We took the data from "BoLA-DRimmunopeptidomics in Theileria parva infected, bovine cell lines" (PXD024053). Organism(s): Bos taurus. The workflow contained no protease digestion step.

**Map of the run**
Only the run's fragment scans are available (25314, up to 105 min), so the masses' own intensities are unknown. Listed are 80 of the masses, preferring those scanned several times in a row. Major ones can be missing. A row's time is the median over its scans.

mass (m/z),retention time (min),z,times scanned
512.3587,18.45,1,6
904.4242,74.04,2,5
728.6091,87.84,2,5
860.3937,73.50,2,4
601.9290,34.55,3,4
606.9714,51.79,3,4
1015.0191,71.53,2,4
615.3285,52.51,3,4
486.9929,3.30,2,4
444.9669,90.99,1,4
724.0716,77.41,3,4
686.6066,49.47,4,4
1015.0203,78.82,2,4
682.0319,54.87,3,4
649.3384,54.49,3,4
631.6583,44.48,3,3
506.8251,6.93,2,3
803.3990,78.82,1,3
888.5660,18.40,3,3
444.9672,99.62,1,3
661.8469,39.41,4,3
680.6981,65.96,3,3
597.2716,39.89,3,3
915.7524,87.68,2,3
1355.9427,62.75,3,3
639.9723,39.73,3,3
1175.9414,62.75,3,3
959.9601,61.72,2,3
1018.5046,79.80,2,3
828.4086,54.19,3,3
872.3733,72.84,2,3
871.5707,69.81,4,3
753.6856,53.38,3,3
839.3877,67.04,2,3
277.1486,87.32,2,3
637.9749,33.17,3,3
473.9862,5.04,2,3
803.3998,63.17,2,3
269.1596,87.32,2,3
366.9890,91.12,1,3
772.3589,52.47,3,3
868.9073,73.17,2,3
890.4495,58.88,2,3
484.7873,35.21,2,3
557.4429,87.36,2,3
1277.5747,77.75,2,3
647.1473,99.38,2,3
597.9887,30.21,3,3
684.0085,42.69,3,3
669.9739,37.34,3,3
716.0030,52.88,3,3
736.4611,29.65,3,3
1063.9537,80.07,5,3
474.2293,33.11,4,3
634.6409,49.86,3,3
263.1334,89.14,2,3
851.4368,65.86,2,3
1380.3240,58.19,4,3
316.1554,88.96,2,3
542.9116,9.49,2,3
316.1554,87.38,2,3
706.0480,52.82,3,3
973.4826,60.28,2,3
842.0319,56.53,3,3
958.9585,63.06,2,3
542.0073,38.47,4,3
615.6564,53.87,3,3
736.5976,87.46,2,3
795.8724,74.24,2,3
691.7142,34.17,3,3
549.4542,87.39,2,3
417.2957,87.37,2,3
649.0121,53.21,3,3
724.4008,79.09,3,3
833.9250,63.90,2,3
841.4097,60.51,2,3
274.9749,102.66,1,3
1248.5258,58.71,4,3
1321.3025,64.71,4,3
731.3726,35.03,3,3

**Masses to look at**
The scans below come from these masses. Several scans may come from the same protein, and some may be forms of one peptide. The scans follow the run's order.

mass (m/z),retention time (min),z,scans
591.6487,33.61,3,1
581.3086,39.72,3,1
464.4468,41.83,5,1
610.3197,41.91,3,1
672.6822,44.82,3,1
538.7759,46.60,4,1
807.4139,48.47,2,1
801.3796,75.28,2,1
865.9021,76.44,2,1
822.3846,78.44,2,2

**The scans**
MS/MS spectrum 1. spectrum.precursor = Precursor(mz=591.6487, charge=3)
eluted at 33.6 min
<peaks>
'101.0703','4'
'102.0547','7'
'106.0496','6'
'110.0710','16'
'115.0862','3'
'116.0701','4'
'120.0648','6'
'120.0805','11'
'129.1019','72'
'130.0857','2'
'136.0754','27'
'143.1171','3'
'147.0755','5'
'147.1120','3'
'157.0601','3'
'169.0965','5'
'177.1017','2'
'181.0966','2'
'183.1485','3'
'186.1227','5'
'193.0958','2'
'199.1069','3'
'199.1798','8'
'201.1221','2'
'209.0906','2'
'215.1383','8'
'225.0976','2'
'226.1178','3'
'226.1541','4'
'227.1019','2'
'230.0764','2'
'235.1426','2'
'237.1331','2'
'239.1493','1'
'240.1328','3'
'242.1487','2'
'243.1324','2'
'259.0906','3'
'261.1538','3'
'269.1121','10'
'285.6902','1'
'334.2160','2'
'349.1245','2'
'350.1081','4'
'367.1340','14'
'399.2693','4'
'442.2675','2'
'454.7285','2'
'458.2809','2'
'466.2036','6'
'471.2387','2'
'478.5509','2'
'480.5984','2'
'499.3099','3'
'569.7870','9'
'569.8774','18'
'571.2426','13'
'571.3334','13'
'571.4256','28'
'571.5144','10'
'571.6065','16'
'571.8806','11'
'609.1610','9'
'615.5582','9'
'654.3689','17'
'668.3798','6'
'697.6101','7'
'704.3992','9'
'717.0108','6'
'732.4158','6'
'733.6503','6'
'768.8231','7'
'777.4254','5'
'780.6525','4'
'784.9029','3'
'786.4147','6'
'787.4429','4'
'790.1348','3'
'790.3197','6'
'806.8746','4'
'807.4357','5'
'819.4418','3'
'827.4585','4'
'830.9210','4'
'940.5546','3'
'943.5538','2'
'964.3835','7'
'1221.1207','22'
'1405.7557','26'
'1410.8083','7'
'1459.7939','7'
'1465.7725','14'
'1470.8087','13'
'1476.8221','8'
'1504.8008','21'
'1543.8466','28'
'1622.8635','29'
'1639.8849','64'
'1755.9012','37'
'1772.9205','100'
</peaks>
Best candidate: DNHVVVLTRNKEVYS (0.99)
From: Serine/threonine-protein kinase Nek9 (NEK9, F1MM88)
Matched peaks: imm(E) 102.0547 | y1 106.0496 | imm(H) 110.0710 | imm(Y) 136.0754 | b2 230.0764 | y2 269.1121 | b3-H2O 349.1245 | b3-NH3 350.1081 | b3 367.1340 | b4 466.2036 | y11²⁺ 654.3689 | b7 777.4254 | b12 1405.7557 | a13 1476.8221 | b13 1504.8008 | y13 1543.8466 | y14-H2O 1639.8849 | parent 1772.9205

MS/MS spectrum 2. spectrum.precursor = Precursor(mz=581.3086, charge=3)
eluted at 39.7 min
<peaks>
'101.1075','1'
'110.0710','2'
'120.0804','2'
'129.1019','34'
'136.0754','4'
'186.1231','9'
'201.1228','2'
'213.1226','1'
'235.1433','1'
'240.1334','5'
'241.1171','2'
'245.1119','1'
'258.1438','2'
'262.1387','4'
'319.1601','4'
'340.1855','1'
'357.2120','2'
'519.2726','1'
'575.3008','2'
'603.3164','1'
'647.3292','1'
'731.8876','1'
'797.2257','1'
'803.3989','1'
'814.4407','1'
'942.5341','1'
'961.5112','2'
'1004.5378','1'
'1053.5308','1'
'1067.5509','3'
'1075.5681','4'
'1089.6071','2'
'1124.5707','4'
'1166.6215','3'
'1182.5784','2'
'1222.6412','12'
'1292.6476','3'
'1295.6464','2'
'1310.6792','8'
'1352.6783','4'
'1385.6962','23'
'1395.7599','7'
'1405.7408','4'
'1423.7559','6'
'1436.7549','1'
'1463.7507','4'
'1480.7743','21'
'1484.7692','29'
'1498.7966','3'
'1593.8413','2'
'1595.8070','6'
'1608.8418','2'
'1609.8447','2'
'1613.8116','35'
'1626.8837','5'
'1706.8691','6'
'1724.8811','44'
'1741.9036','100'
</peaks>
Best candidate: KEVYFAERVTSLGKD (0.99)
From: Cysteine-rich protein 1 (CRIP1, Q56K04)
Matched peaks: a1 101.1075 | imm(F) 120.0804 | imm(Y) 136.0754 | int. GK 186.1231 | int. VT 201.1228 | b2-H2O 240.1334 | b2-NH3 241.1171 | y2-NH3 245.1119 | b2 258.1438 | y2 262.1387 | y3 319.1601 | b3-NH3 340.1855 | b3 357.2120 | y5 519.2726 | parent-H2O³⁺ 575.3008 | b10-H2O²⁺ 603.3164 | b11-NH3²⁺ 647.3292 | b13-H2O²⁺ 731.8876 | y9 1004.5378 | y10 1075.5681 | y11 1222.6412 | b11-H2O 1292.6476 | b11 1310.6792 | y12 1385.6962 | a12 1395.7599 | b12-H2O 1405.7408 | b12 1423.7559 | b13-NH3 1463.7507 | b13 1480.7743 | y13 1484.7692 | y14-H2O 1595.8070 | y14 1613.8116 | parent 1741.9036

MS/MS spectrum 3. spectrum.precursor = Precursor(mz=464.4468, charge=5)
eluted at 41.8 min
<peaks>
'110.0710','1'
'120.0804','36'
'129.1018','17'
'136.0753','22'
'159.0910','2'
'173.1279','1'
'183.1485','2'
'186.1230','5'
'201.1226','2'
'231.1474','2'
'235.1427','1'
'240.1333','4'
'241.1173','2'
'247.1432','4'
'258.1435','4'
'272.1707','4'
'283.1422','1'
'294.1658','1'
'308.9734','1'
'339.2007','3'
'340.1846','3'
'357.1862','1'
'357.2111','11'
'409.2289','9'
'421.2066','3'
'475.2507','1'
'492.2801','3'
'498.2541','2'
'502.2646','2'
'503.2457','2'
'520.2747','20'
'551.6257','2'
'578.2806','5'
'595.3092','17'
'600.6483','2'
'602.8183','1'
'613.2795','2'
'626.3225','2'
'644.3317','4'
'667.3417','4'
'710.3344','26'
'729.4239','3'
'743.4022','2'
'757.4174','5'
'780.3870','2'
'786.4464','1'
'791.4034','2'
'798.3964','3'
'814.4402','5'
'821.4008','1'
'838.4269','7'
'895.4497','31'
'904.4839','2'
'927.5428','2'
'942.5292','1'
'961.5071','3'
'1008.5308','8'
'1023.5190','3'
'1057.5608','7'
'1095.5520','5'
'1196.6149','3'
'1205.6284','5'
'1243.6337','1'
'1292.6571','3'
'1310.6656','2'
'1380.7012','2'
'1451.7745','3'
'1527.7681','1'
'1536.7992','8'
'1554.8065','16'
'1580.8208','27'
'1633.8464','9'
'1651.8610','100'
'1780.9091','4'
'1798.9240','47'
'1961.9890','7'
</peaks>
Against scan 2, the neutral mass is about 576.29 Da heavier. Shared peaks include that scan's b2, b3 and b11. Shifted by that mass: scan 2's y2 to 838.4269 (y6 here), y3 to 895.4497 (y7 here), y9 to 1580.8208 (y13 here), y10 to 1651.8610 (y14 here), y11 to 1798.9240 (y15 here).
Best candidate: KEVYFAERVTSLGKDWHRP (0.99)
From: Cysteine-rich protein 1 (CRIP1, Q56K04)
Matched peaks: imm(H) 110.0710 | imm(F) 120.0804 | imm(Y) 136.0753 | imm(W) 159.0910 | int. VT-CO 173.1279 | int. GK 186.1230 | int. VT 201.1226 | b2-H2O 240.1333 | b2-NH3 241.1173 | b2 258.1435 | y2 272.1707 | int. HR 294.1658 | b3-H2O 339.2007 | b3-NH3 340.1846 | int. AER 357.1862 | b3 357.2111 | y3 409.2289 | b12³⁺ 475.2507 | a4 492.2801 | b4-H2O 502.2646 | b4-NH3 503.2457 | b4 520.2747 | y4-NH3 578.2806 | y4 595.3092 | b5 667.3417 | y5 710.3344 | y6-NH3 821.4008 | y6 838.4269 | y7 895.4497 | y8 1008.5308 | b8 1023.5190 | y10 1196.6149 | b10-H2O 1205.6284 | b11-H2O 1292.6571 | b11 1310.6656 | y12 1451.7745 | y13 1580.8208 | y14-H2O 1633.8464 | y14 1651.8610 | y15-H2O 1780.9091 | y15 1798.9240 | y16 1961.9890

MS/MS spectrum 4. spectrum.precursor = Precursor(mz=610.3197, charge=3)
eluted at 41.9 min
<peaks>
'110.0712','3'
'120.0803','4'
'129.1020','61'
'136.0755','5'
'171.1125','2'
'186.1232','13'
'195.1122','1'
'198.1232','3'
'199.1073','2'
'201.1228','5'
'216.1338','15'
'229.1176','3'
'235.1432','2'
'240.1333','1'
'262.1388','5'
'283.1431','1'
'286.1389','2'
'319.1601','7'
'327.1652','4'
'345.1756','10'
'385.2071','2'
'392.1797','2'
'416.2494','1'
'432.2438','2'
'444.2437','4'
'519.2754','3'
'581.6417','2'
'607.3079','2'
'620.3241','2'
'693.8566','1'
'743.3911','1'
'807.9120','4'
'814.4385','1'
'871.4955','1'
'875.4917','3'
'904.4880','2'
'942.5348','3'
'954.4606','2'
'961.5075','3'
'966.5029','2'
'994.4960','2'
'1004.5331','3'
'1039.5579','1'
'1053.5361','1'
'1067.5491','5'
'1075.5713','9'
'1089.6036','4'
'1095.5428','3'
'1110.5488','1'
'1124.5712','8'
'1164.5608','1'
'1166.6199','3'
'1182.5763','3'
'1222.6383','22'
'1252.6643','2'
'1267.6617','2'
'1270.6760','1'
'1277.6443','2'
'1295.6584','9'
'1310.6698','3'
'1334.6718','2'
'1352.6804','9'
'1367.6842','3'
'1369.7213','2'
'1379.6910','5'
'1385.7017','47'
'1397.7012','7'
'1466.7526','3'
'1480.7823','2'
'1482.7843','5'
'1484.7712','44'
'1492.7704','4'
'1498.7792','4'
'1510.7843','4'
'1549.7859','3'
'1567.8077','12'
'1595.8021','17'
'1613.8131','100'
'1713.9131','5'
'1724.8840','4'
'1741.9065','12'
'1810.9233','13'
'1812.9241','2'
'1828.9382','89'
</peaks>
Compared with scan 2, the neutral mass is about 87.03 Da heavier. Shared peaks include scan 2's y3, y5, y9, y10, y11, y12, y13 and y14. Shifted by that mass: scan 2's b2 to 345.1756 (b3 here), b3 to 444.2437 (b4 here), b11 to 1397.7012 (b12 here), b12 to 1510.7843 (b13 here), b13 to 1567.8077 (b14 here).
Best candidate: SKEVYFAERVTSLGKD (0.99)
From: Cysteine-rich protein 1 (CRIP1, Q56K04)
Matched peaks: imm(F) 120.0803 | imm(Y) 136.0755 | int. LG 171.1125 | int. GK 186.1232 | b2-H2O 198.1232 | b2-NH3 199.1073 | int. VT 201.1228 | b2 216.1338 | int. EV 229.1176 | y2 262.1388 | y3 319.1601 | b3-H2O 327.1652 | b3 345.1756 | int. EVY 392.1797 | a4 416.2494 | y4 432.2438 | b4 444.2437 | y5 519.2754 | b5 607.3079 | y6 620.3241 | y8 875.4917 | b8 954.4606 | y9 1004.5331 | y10 1075.5713 | b9 1110.5488 | y11 1222.6383 | b11 1310.6698 | y12-H2O 1367.6842 | b12-H2O 1379.6910 | y12 1385.7017 | b12 1397.7012 | y13-H2O 1466.7526 | a13 1482.7843 | y13 1484.7712 | b13-H2O 1492.7704 | b13 1510.7843 | b14-H2O 1549.7859 | b14 1567.8077 | y14-H2O 1595.8021 | y14 1613.8131 | y15-NH3 1724.8840 | y15 1741.9065 | parent 1828.9382

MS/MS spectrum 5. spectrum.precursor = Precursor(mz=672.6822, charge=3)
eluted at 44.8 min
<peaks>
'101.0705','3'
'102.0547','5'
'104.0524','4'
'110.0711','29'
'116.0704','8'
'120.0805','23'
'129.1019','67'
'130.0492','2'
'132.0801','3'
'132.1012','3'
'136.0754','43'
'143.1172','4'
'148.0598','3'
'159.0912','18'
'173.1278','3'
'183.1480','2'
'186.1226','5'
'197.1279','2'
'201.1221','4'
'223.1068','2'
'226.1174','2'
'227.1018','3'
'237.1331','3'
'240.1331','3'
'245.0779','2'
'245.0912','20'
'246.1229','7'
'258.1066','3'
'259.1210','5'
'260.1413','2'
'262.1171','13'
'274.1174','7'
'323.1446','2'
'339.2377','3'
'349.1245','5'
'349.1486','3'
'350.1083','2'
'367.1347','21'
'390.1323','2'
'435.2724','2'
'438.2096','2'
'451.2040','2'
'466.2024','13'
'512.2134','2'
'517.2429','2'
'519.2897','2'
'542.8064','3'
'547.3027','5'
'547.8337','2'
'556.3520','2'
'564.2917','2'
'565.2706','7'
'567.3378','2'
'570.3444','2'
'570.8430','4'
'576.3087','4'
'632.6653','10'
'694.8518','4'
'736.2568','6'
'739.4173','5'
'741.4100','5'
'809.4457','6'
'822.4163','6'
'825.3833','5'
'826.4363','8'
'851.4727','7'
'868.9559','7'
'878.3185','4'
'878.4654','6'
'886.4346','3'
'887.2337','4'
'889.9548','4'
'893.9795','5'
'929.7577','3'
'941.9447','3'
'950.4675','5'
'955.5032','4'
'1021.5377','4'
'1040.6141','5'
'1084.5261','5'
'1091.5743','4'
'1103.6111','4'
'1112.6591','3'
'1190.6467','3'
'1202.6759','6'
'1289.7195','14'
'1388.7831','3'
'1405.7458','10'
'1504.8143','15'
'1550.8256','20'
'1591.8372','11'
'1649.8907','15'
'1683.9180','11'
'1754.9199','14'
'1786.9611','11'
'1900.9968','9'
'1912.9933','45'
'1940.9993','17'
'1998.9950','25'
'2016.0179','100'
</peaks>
Relative to scan 1, this peptide measures about 243.10 Da heavier. Shared peaks include that scan's b3, b4, b12 and b13. Shifted by that mass: scan 1's y1 to 349.1486 (y3 here), y2 to 512.2134 (y4 here), y13 to 1786.9611 (y15 here).
Best candidate: DNHVVVLTRNKEVYSWG (0.99)
From: Serine/threonine-protein kinase Nek9 (NEK9, F1MM88)
Matched peaks: imm(E) 102.0547 | imm(H) 110.0711 | imm(Y) 136.0754 | imm(W) 159.0912 | y2 262.1171 | b3-H2O 349.1245 | y3 349.1486 | b3-NH3 350.1083 | b3 367.1347 | int. HVVV 435.2724 | a4 438.2096 | b4 466.2024 | y4 512.2134 | b5 565.2706 | b15-H2O²⁺ 868.9559 | b8 878.4654 | y15²⁺ 893.9795 | b12 1405.7458 | b13 1504.8143 | y13 1550.8256 | y14 1649.8907 | b15 1754.9199 | y15 1786.9611 | y16 1900.9968 | a16 1912.9933 | b16 1940.9993 | parent 2016.0179

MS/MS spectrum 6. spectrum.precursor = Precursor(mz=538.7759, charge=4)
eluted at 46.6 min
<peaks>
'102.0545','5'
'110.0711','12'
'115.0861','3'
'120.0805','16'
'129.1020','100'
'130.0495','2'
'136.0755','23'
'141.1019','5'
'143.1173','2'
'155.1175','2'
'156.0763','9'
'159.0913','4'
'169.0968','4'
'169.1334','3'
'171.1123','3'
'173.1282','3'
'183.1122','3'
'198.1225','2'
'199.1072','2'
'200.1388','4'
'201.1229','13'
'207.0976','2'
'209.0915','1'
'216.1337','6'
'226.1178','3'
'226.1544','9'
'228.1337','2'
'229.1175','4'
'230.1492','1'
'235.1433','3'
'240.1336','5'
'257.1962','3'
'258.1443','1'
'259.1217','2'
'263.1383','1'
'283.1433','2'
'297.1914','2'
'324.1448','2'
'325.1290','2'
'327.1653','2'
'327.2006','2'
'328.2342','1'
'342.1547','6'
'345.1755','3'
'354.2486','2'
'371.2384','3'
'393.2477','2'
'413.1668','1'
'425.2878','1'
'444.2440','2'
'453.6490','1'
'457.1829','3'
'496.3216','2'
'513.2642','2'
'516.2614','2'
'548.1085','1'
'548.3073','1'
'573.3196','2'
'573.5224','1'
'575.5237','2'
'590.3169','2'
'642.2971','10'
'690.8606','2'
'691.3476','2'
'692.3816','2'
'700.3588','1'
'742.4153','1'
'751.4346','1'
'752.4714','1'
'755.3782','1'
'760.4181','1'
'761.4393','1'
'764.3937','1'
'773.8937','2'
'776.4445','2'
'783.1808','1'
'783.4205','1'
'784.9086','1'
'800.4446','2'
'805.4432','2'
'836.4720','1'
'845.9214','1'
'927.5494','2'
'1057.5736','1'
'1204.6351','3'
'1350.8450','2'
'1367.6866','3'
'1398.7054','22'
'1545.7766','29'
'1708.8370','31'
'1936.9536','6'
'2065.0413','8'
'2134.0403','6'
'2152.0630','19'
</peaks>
Relative to scan 4, the neutral mass is about 323.14 Da heavier. Recurring here: that scan's b2, b3 and b4. Moved by the same mass: that scan's y3 to 642.2971 (y5 here), y4 to 755.3782 (y6 here), y10 to 1398.7054 (y12 here), y11 to 1545.7766 (y13 here), y12 to 1708.8370 (y14 here).
Best candidate: SKEVYFAERVTSLGKDWH (0.99)
From: Cysteine-rich protein 1 (CRIP1, Q56K04)
Matched peaks: imm(E) 102.0545 | imm(H) 110.0711 | imm(F) 120.0805 | imm(Y) 136.0755 | int. LG-CO 143.1173 | y1 156.0763 | imm(W) 159.0913 | int. LG 171.1123 | int. VT-CO 173.1282 | int. VT-H2O 183.1122 | b2-H2O 198.1225 | b2-NH3 199.1072 | int. VT 201.1229 | b2 216.1337 | int. EV 229.1175 | int. KE-CO 230.1492 | int. VY-CO 235.1433 | int. KE-H2O 240.1336 | int. KE 258.1443 | int. VY 263.1383 | y2-H2O 324.1448 | b3-H2O 327.1653 | y2 342.1547 | b3 345.1755 | b4 444.2440 | y3 457.1829 | y5 642.2971 | y12-NH3²⁺ 691.3476 | y6 755.3782 | y14-H2O²⁺ 845.9214 | y12 1398.7054 | y13 1545.7766 | y14 1708.8370 | y16 1936.9536 | y17 2065.0413 | parent 2152.0630

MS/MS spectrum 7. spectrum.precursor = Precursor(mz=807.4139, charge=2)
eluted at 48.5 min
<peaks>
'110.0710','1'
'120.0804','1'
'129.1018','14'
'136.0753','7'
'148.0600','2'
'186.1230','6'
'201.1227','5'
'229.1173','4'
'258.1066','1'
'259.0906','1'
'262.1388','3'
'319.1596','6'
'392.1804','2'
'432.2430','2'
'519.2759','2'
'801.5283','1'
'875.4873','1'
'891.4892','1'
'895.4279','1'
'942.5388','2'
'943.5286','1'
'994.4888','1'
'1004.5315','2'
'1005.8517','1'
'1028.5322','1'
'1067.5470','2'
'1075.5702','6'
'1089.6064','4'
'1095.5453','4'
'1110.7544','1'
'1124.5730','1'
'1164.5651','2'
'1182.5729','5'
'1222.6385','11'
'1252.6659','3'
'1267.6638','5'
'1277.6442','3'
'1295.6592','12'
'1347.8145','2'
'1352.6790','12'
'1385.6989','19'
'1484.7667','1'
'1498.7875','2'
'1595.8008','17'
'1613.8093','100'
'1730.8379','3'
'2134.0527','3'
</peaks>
Relative to scan 2, the neutral mass is about 128.09 Da lighter. Shared peaks include that scan's y2, y3, y5, y9, y10, y11, y12 and y13. Shifted by that mass: scan 2's b3 to 229.1173 (b2 here), b11 to 1182.5729 (b10 here), b12 to 1295.6592 (b11 here), b13 to 1352.6790 (b12 here).
Best candidate: EVYFAERVTSLGKD (0.99)
From: Cysteine-rich protein 1 (CRIP1, Q56K04)
Matched peaks: imm(F) 120.0804 | imm(Y) 136.0753 | a2 201.1227 | b2 229.1173 | y2 262.1388 | y3 319.1596 | b3 392.1804 | y4 432.2430 | y5 519.2759 | y8 875.4873 | b7 895.4279 | b8 994.4888 | y9 1004.5315 | a9 1067.5470 | y10 1075.5702 | b9 1095.5453 | b10-H2O 1164.5651 | b10 1182.5729 | y11 1222.6385 | a11 1267.6638 | b11-H2O 1277.6442 | b11 1295.6592 | b12 1352.6790 | y12 1385.6989 | y13 1484.7667 | parent 1613.8093

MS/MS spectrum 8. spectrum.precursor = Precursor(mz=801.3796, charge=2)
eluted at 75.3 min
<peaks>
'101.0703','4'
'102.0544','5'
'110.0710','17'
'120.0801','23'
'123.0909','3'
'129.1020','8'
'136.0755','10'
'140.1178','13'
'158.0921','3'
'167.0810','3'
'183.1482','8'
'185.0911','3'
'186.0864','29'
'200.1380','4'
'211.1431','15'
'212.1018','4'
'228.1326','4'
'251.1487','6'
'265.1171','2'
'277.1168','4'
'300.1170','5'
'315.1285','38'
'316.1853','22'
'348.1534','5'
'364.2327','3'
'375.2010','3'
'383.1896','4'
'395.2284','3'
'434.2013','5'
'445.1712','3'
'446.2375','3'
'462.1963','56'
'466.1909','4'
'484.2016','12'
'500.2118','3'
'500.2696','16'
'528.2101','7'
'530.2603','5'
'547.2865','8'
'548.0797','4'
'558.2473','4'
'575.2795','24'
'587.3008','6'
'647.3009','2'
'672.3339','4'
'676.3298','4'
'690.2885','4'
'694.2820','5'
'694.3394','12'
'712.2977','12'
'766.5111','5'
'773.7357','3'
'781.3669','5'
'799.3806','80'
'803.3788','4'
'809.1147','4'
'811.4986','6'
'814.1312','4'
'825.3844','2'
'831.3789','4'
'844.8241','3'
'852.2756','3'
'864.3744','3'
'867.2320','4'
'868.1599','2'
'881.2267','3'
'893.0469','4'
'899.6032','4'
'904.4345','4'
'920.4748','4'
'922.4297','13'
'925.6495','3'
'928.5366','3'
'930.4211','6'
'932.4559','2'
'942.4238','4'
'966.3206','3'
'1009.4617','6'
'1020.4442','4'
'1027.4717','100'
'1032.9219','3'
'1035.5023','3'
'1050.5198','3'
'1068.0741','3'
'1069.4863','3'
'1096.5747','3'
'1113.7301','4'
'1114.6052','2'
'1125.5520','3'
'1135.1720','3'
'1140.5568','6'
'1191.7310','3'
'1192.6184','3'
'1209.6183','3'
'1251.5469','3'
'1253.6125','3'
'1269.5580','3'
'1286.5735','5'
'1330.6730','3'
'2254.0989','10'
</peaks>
Best candidate: NAEFIPMPDSPSPLS (0.99)
From: Serine/threonine-protein kinase Nek9 (NEK9, F1MM88)
Matched peaks: imm(E) 102.0544 | imm(F) 120.0801 | a2 158.0921 | int. SP-H2O 167.0810 | int. IP-CO 183.1482 | int. SP 185.0911 | b2 186.0864 | int. IP 211.1431 | int. EF 277.1168 | int. PDS 300.1170 | b3 315.1285 | y3 316.1853 | int. AEF 348.1534 | int. PSPL 395.2284 | a4 434.2013 | b4-NH3 445.1712 | b4 462.1963 | int. PDSPS 484.2016 | y5 500.2696 | int. PMPDS 528.2101 | a5 547.2865 | b5 575.2795 | y6 587.3008 | b6 672.3339 | y8-H2O 781.3669 | y8 799.3806 | b7 803.3788 | y9 930.4211 | y10-H2O 1009.4617 | y10 1027.4717 | y11 1140.5568 | b12 1286.5735

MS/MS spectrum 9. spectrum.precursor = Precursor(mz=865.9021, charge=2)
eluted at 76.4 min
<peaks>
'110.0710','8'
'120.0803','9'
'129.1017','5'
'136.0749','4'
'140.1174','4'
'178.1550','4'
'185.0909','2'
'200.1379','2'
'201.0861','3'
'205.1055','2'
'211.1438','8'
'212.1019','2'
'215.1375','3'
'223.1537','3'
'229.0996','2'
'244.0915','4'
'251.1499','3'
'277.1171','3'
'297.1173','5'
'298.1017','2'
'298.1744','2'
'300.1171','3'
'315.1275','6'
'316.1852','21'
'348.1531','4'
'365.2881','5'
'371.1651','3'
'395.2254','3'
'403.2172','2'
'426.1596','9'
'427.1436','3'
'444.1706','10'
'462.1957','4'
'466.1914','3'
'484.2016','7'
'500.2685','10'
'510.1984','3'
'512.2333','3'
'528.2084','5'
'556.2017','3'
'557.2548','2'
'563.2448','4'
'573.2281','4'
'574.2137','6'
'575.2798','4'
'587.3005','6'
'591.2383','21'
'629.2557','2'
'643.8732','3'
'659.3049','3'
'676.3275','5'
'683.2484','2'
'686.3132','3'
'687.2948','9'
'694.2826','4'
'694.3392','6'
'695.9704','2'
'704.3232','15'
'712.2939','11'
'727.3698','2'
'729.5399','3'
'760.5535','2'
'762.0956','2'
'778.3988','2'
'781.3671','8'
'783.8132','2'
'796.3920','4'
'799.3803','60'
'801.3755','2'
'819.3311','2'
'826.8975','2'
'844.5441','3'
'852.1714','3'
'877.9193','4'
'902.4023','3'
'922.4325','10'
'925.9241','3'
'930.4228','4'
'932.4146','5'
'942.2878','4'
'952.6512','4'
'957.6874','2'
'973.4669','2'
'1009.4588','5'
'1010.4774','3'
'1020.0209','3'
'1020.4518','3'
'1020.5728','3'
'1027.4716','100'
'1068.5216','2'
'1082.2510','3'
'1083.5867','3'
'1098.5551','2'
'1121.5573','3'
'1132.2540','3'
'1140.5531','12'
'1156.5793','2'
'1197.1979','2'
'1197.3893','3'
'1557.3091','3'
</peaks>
Against scan 8, this peptide measures about 129.05 Da heavier. Shared peaks include that scan's y3, y5, y6, y8, y9, y10 and y11. Shifted by that mass: that scan's b2 to 315.1275 (b3 here), b3 to 444.1706 (b4 here), b4 to 591.2383 (b5 here), b5 to 704.3232 (b6 here), b6 to 801.3755 (b7 here).
Best candidate: ENAEFIPMPDSPSPLS (0.99)
From: Serine/threonine-protein kinase Nek9 (NEK9, F1MM88)
Matched peaks: imm(F) 120.0803 | int. SP 185.0909 | int. AE 201.0861 | int. IP 211.1438 | int. PM 229.0996 | b2 244.0915 | int. EF 277.1171 | b3-H2O 297.1173 | b3-NH3 298.1017 | y3-H2O 298.1744 | int. PDS 300.1171 | b3 315.1275 | y3 316.1852 | int. AEF 348.1531 | int. PSPL 395.2254 | y4 403.2172 | b4-H2O 426.1596 | b4-NH3 427.1436 | b4 444.1706 | int. NAEF 462.1957 | int. PDSPS 484.2016 | y5 500.2685 | int. PMPDS 528.2084 | a5 563.2448 | b5-H2O 573.2281 | b5-NH3 574.2137 | y6 587.3005 | b5 591.2383 | a6 676.3275 | b6-H2O 686.3132 | b6-NH3 687.2948 | b6 704.3232 | y8-H2O 781.3671 | y8 799.3803 | b7 801.3755 | y9 930.4228 | b8 932.4146 | y10-H2O 1009.4588 | y10 1027.4716 | y11 1140.5531

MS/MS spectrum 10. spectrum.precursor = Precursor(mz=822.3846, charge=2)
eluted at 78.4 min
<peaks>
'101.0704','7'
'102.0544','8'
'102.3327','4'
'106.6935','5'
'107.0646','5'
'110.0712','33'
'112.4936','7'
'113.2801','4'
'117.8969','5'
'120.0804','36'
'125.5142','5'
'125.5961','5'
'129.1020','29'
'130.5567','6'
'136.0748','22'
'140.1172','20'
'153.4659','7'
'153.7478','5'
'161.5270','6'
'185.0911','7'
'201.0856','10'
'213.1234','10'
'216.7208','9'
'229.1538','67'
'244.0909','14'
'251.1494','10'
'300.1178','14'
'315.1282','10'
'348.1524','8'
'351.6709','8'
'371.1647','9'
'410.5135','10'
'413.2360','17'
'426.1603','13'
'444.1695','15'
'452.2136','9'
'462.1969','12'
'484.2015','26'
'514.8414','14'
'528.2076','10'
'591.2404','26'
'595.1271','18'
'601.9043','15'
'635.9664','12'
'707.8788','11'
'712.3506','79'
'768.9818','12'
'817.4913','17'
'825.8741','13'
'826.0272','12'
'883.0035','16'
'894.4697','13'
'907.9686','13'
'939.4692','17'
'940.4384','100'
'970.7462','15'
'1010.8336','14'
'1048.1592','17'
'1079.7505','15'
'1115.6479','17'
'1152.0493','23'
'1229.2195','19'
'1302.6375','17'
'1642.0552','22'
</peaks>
Compared with scan 9, the neutral mass is about 87.04 Da lighter. Recurring here: that scan's b2, b3, b4 and b5. Moved by the same mass: that scan's y3 to 229.1538 (y2 here), y5 to 413.2360 (y4 here), y8 to 712.3506 (y7 here), y10 to 940.4384 (y9 here).
Best candidate: ENAEFIPMPDSPSPL (0.99)
From: Serine/threonine-protein kinase Nek9 (NEK9, F1MM88)
Matched peaks: a1 102.0544 | imm(F) 120.0804 | y2 229.1538 | b2 244.0909 | int. PDS 300.1178 | b3 315.1282 | int. AEF 348.1524 | y4 413.2360 | b4-H2O 426.1603 | b4 444.1695 | int. NAEF 462.1969 | int. PDSPS 484.2015 | int. PMPDS 528.2076 | b5 591.2404 | y7 712.3506 | y9 940.4384

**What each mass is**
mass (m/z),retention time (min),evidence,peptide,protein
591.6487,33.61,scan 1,DNHVVVLTRNKEVYS,NEK9
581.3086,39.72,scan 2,KEVYFAERVTSLGKD,CRIP1
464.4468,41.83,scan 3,KEVYFAERVTSLGKDWHRP,CRIP1
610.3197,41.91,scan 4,SKEVYFAERVTSLGKD,CRIP1
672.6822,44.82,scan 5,DNHVVVLTRNKEVYSWG,NEK9
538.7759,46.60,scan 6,SKEVYFAERVTSLGKDWH,CRIP1
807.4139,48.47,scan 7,EVYFAERVTSLGKD,CRIP1
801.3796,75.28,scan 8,NAEFIPMPDSPSPLS,NEK9
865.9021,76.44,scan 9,ENAEFIPMPDSPSPLS,NEK9
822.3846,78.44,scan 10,ENAEFIPMPDSPSPL,NEK9

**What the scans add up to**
- Scans 1, 5, 8, 9 and 10: 5 peptides of Serine/threonine-protein kinase Nek9 (NEK9, F1MM88). These scans cover residues 489-505 and 828-843 of its 989 residues.
- Scans 2, 3, 4, 6 and 7: 5 peptides of Cysteine-rich protein 1 (CRIP1, Q56K04). These scans cover residues 8-27 of its 77 residues.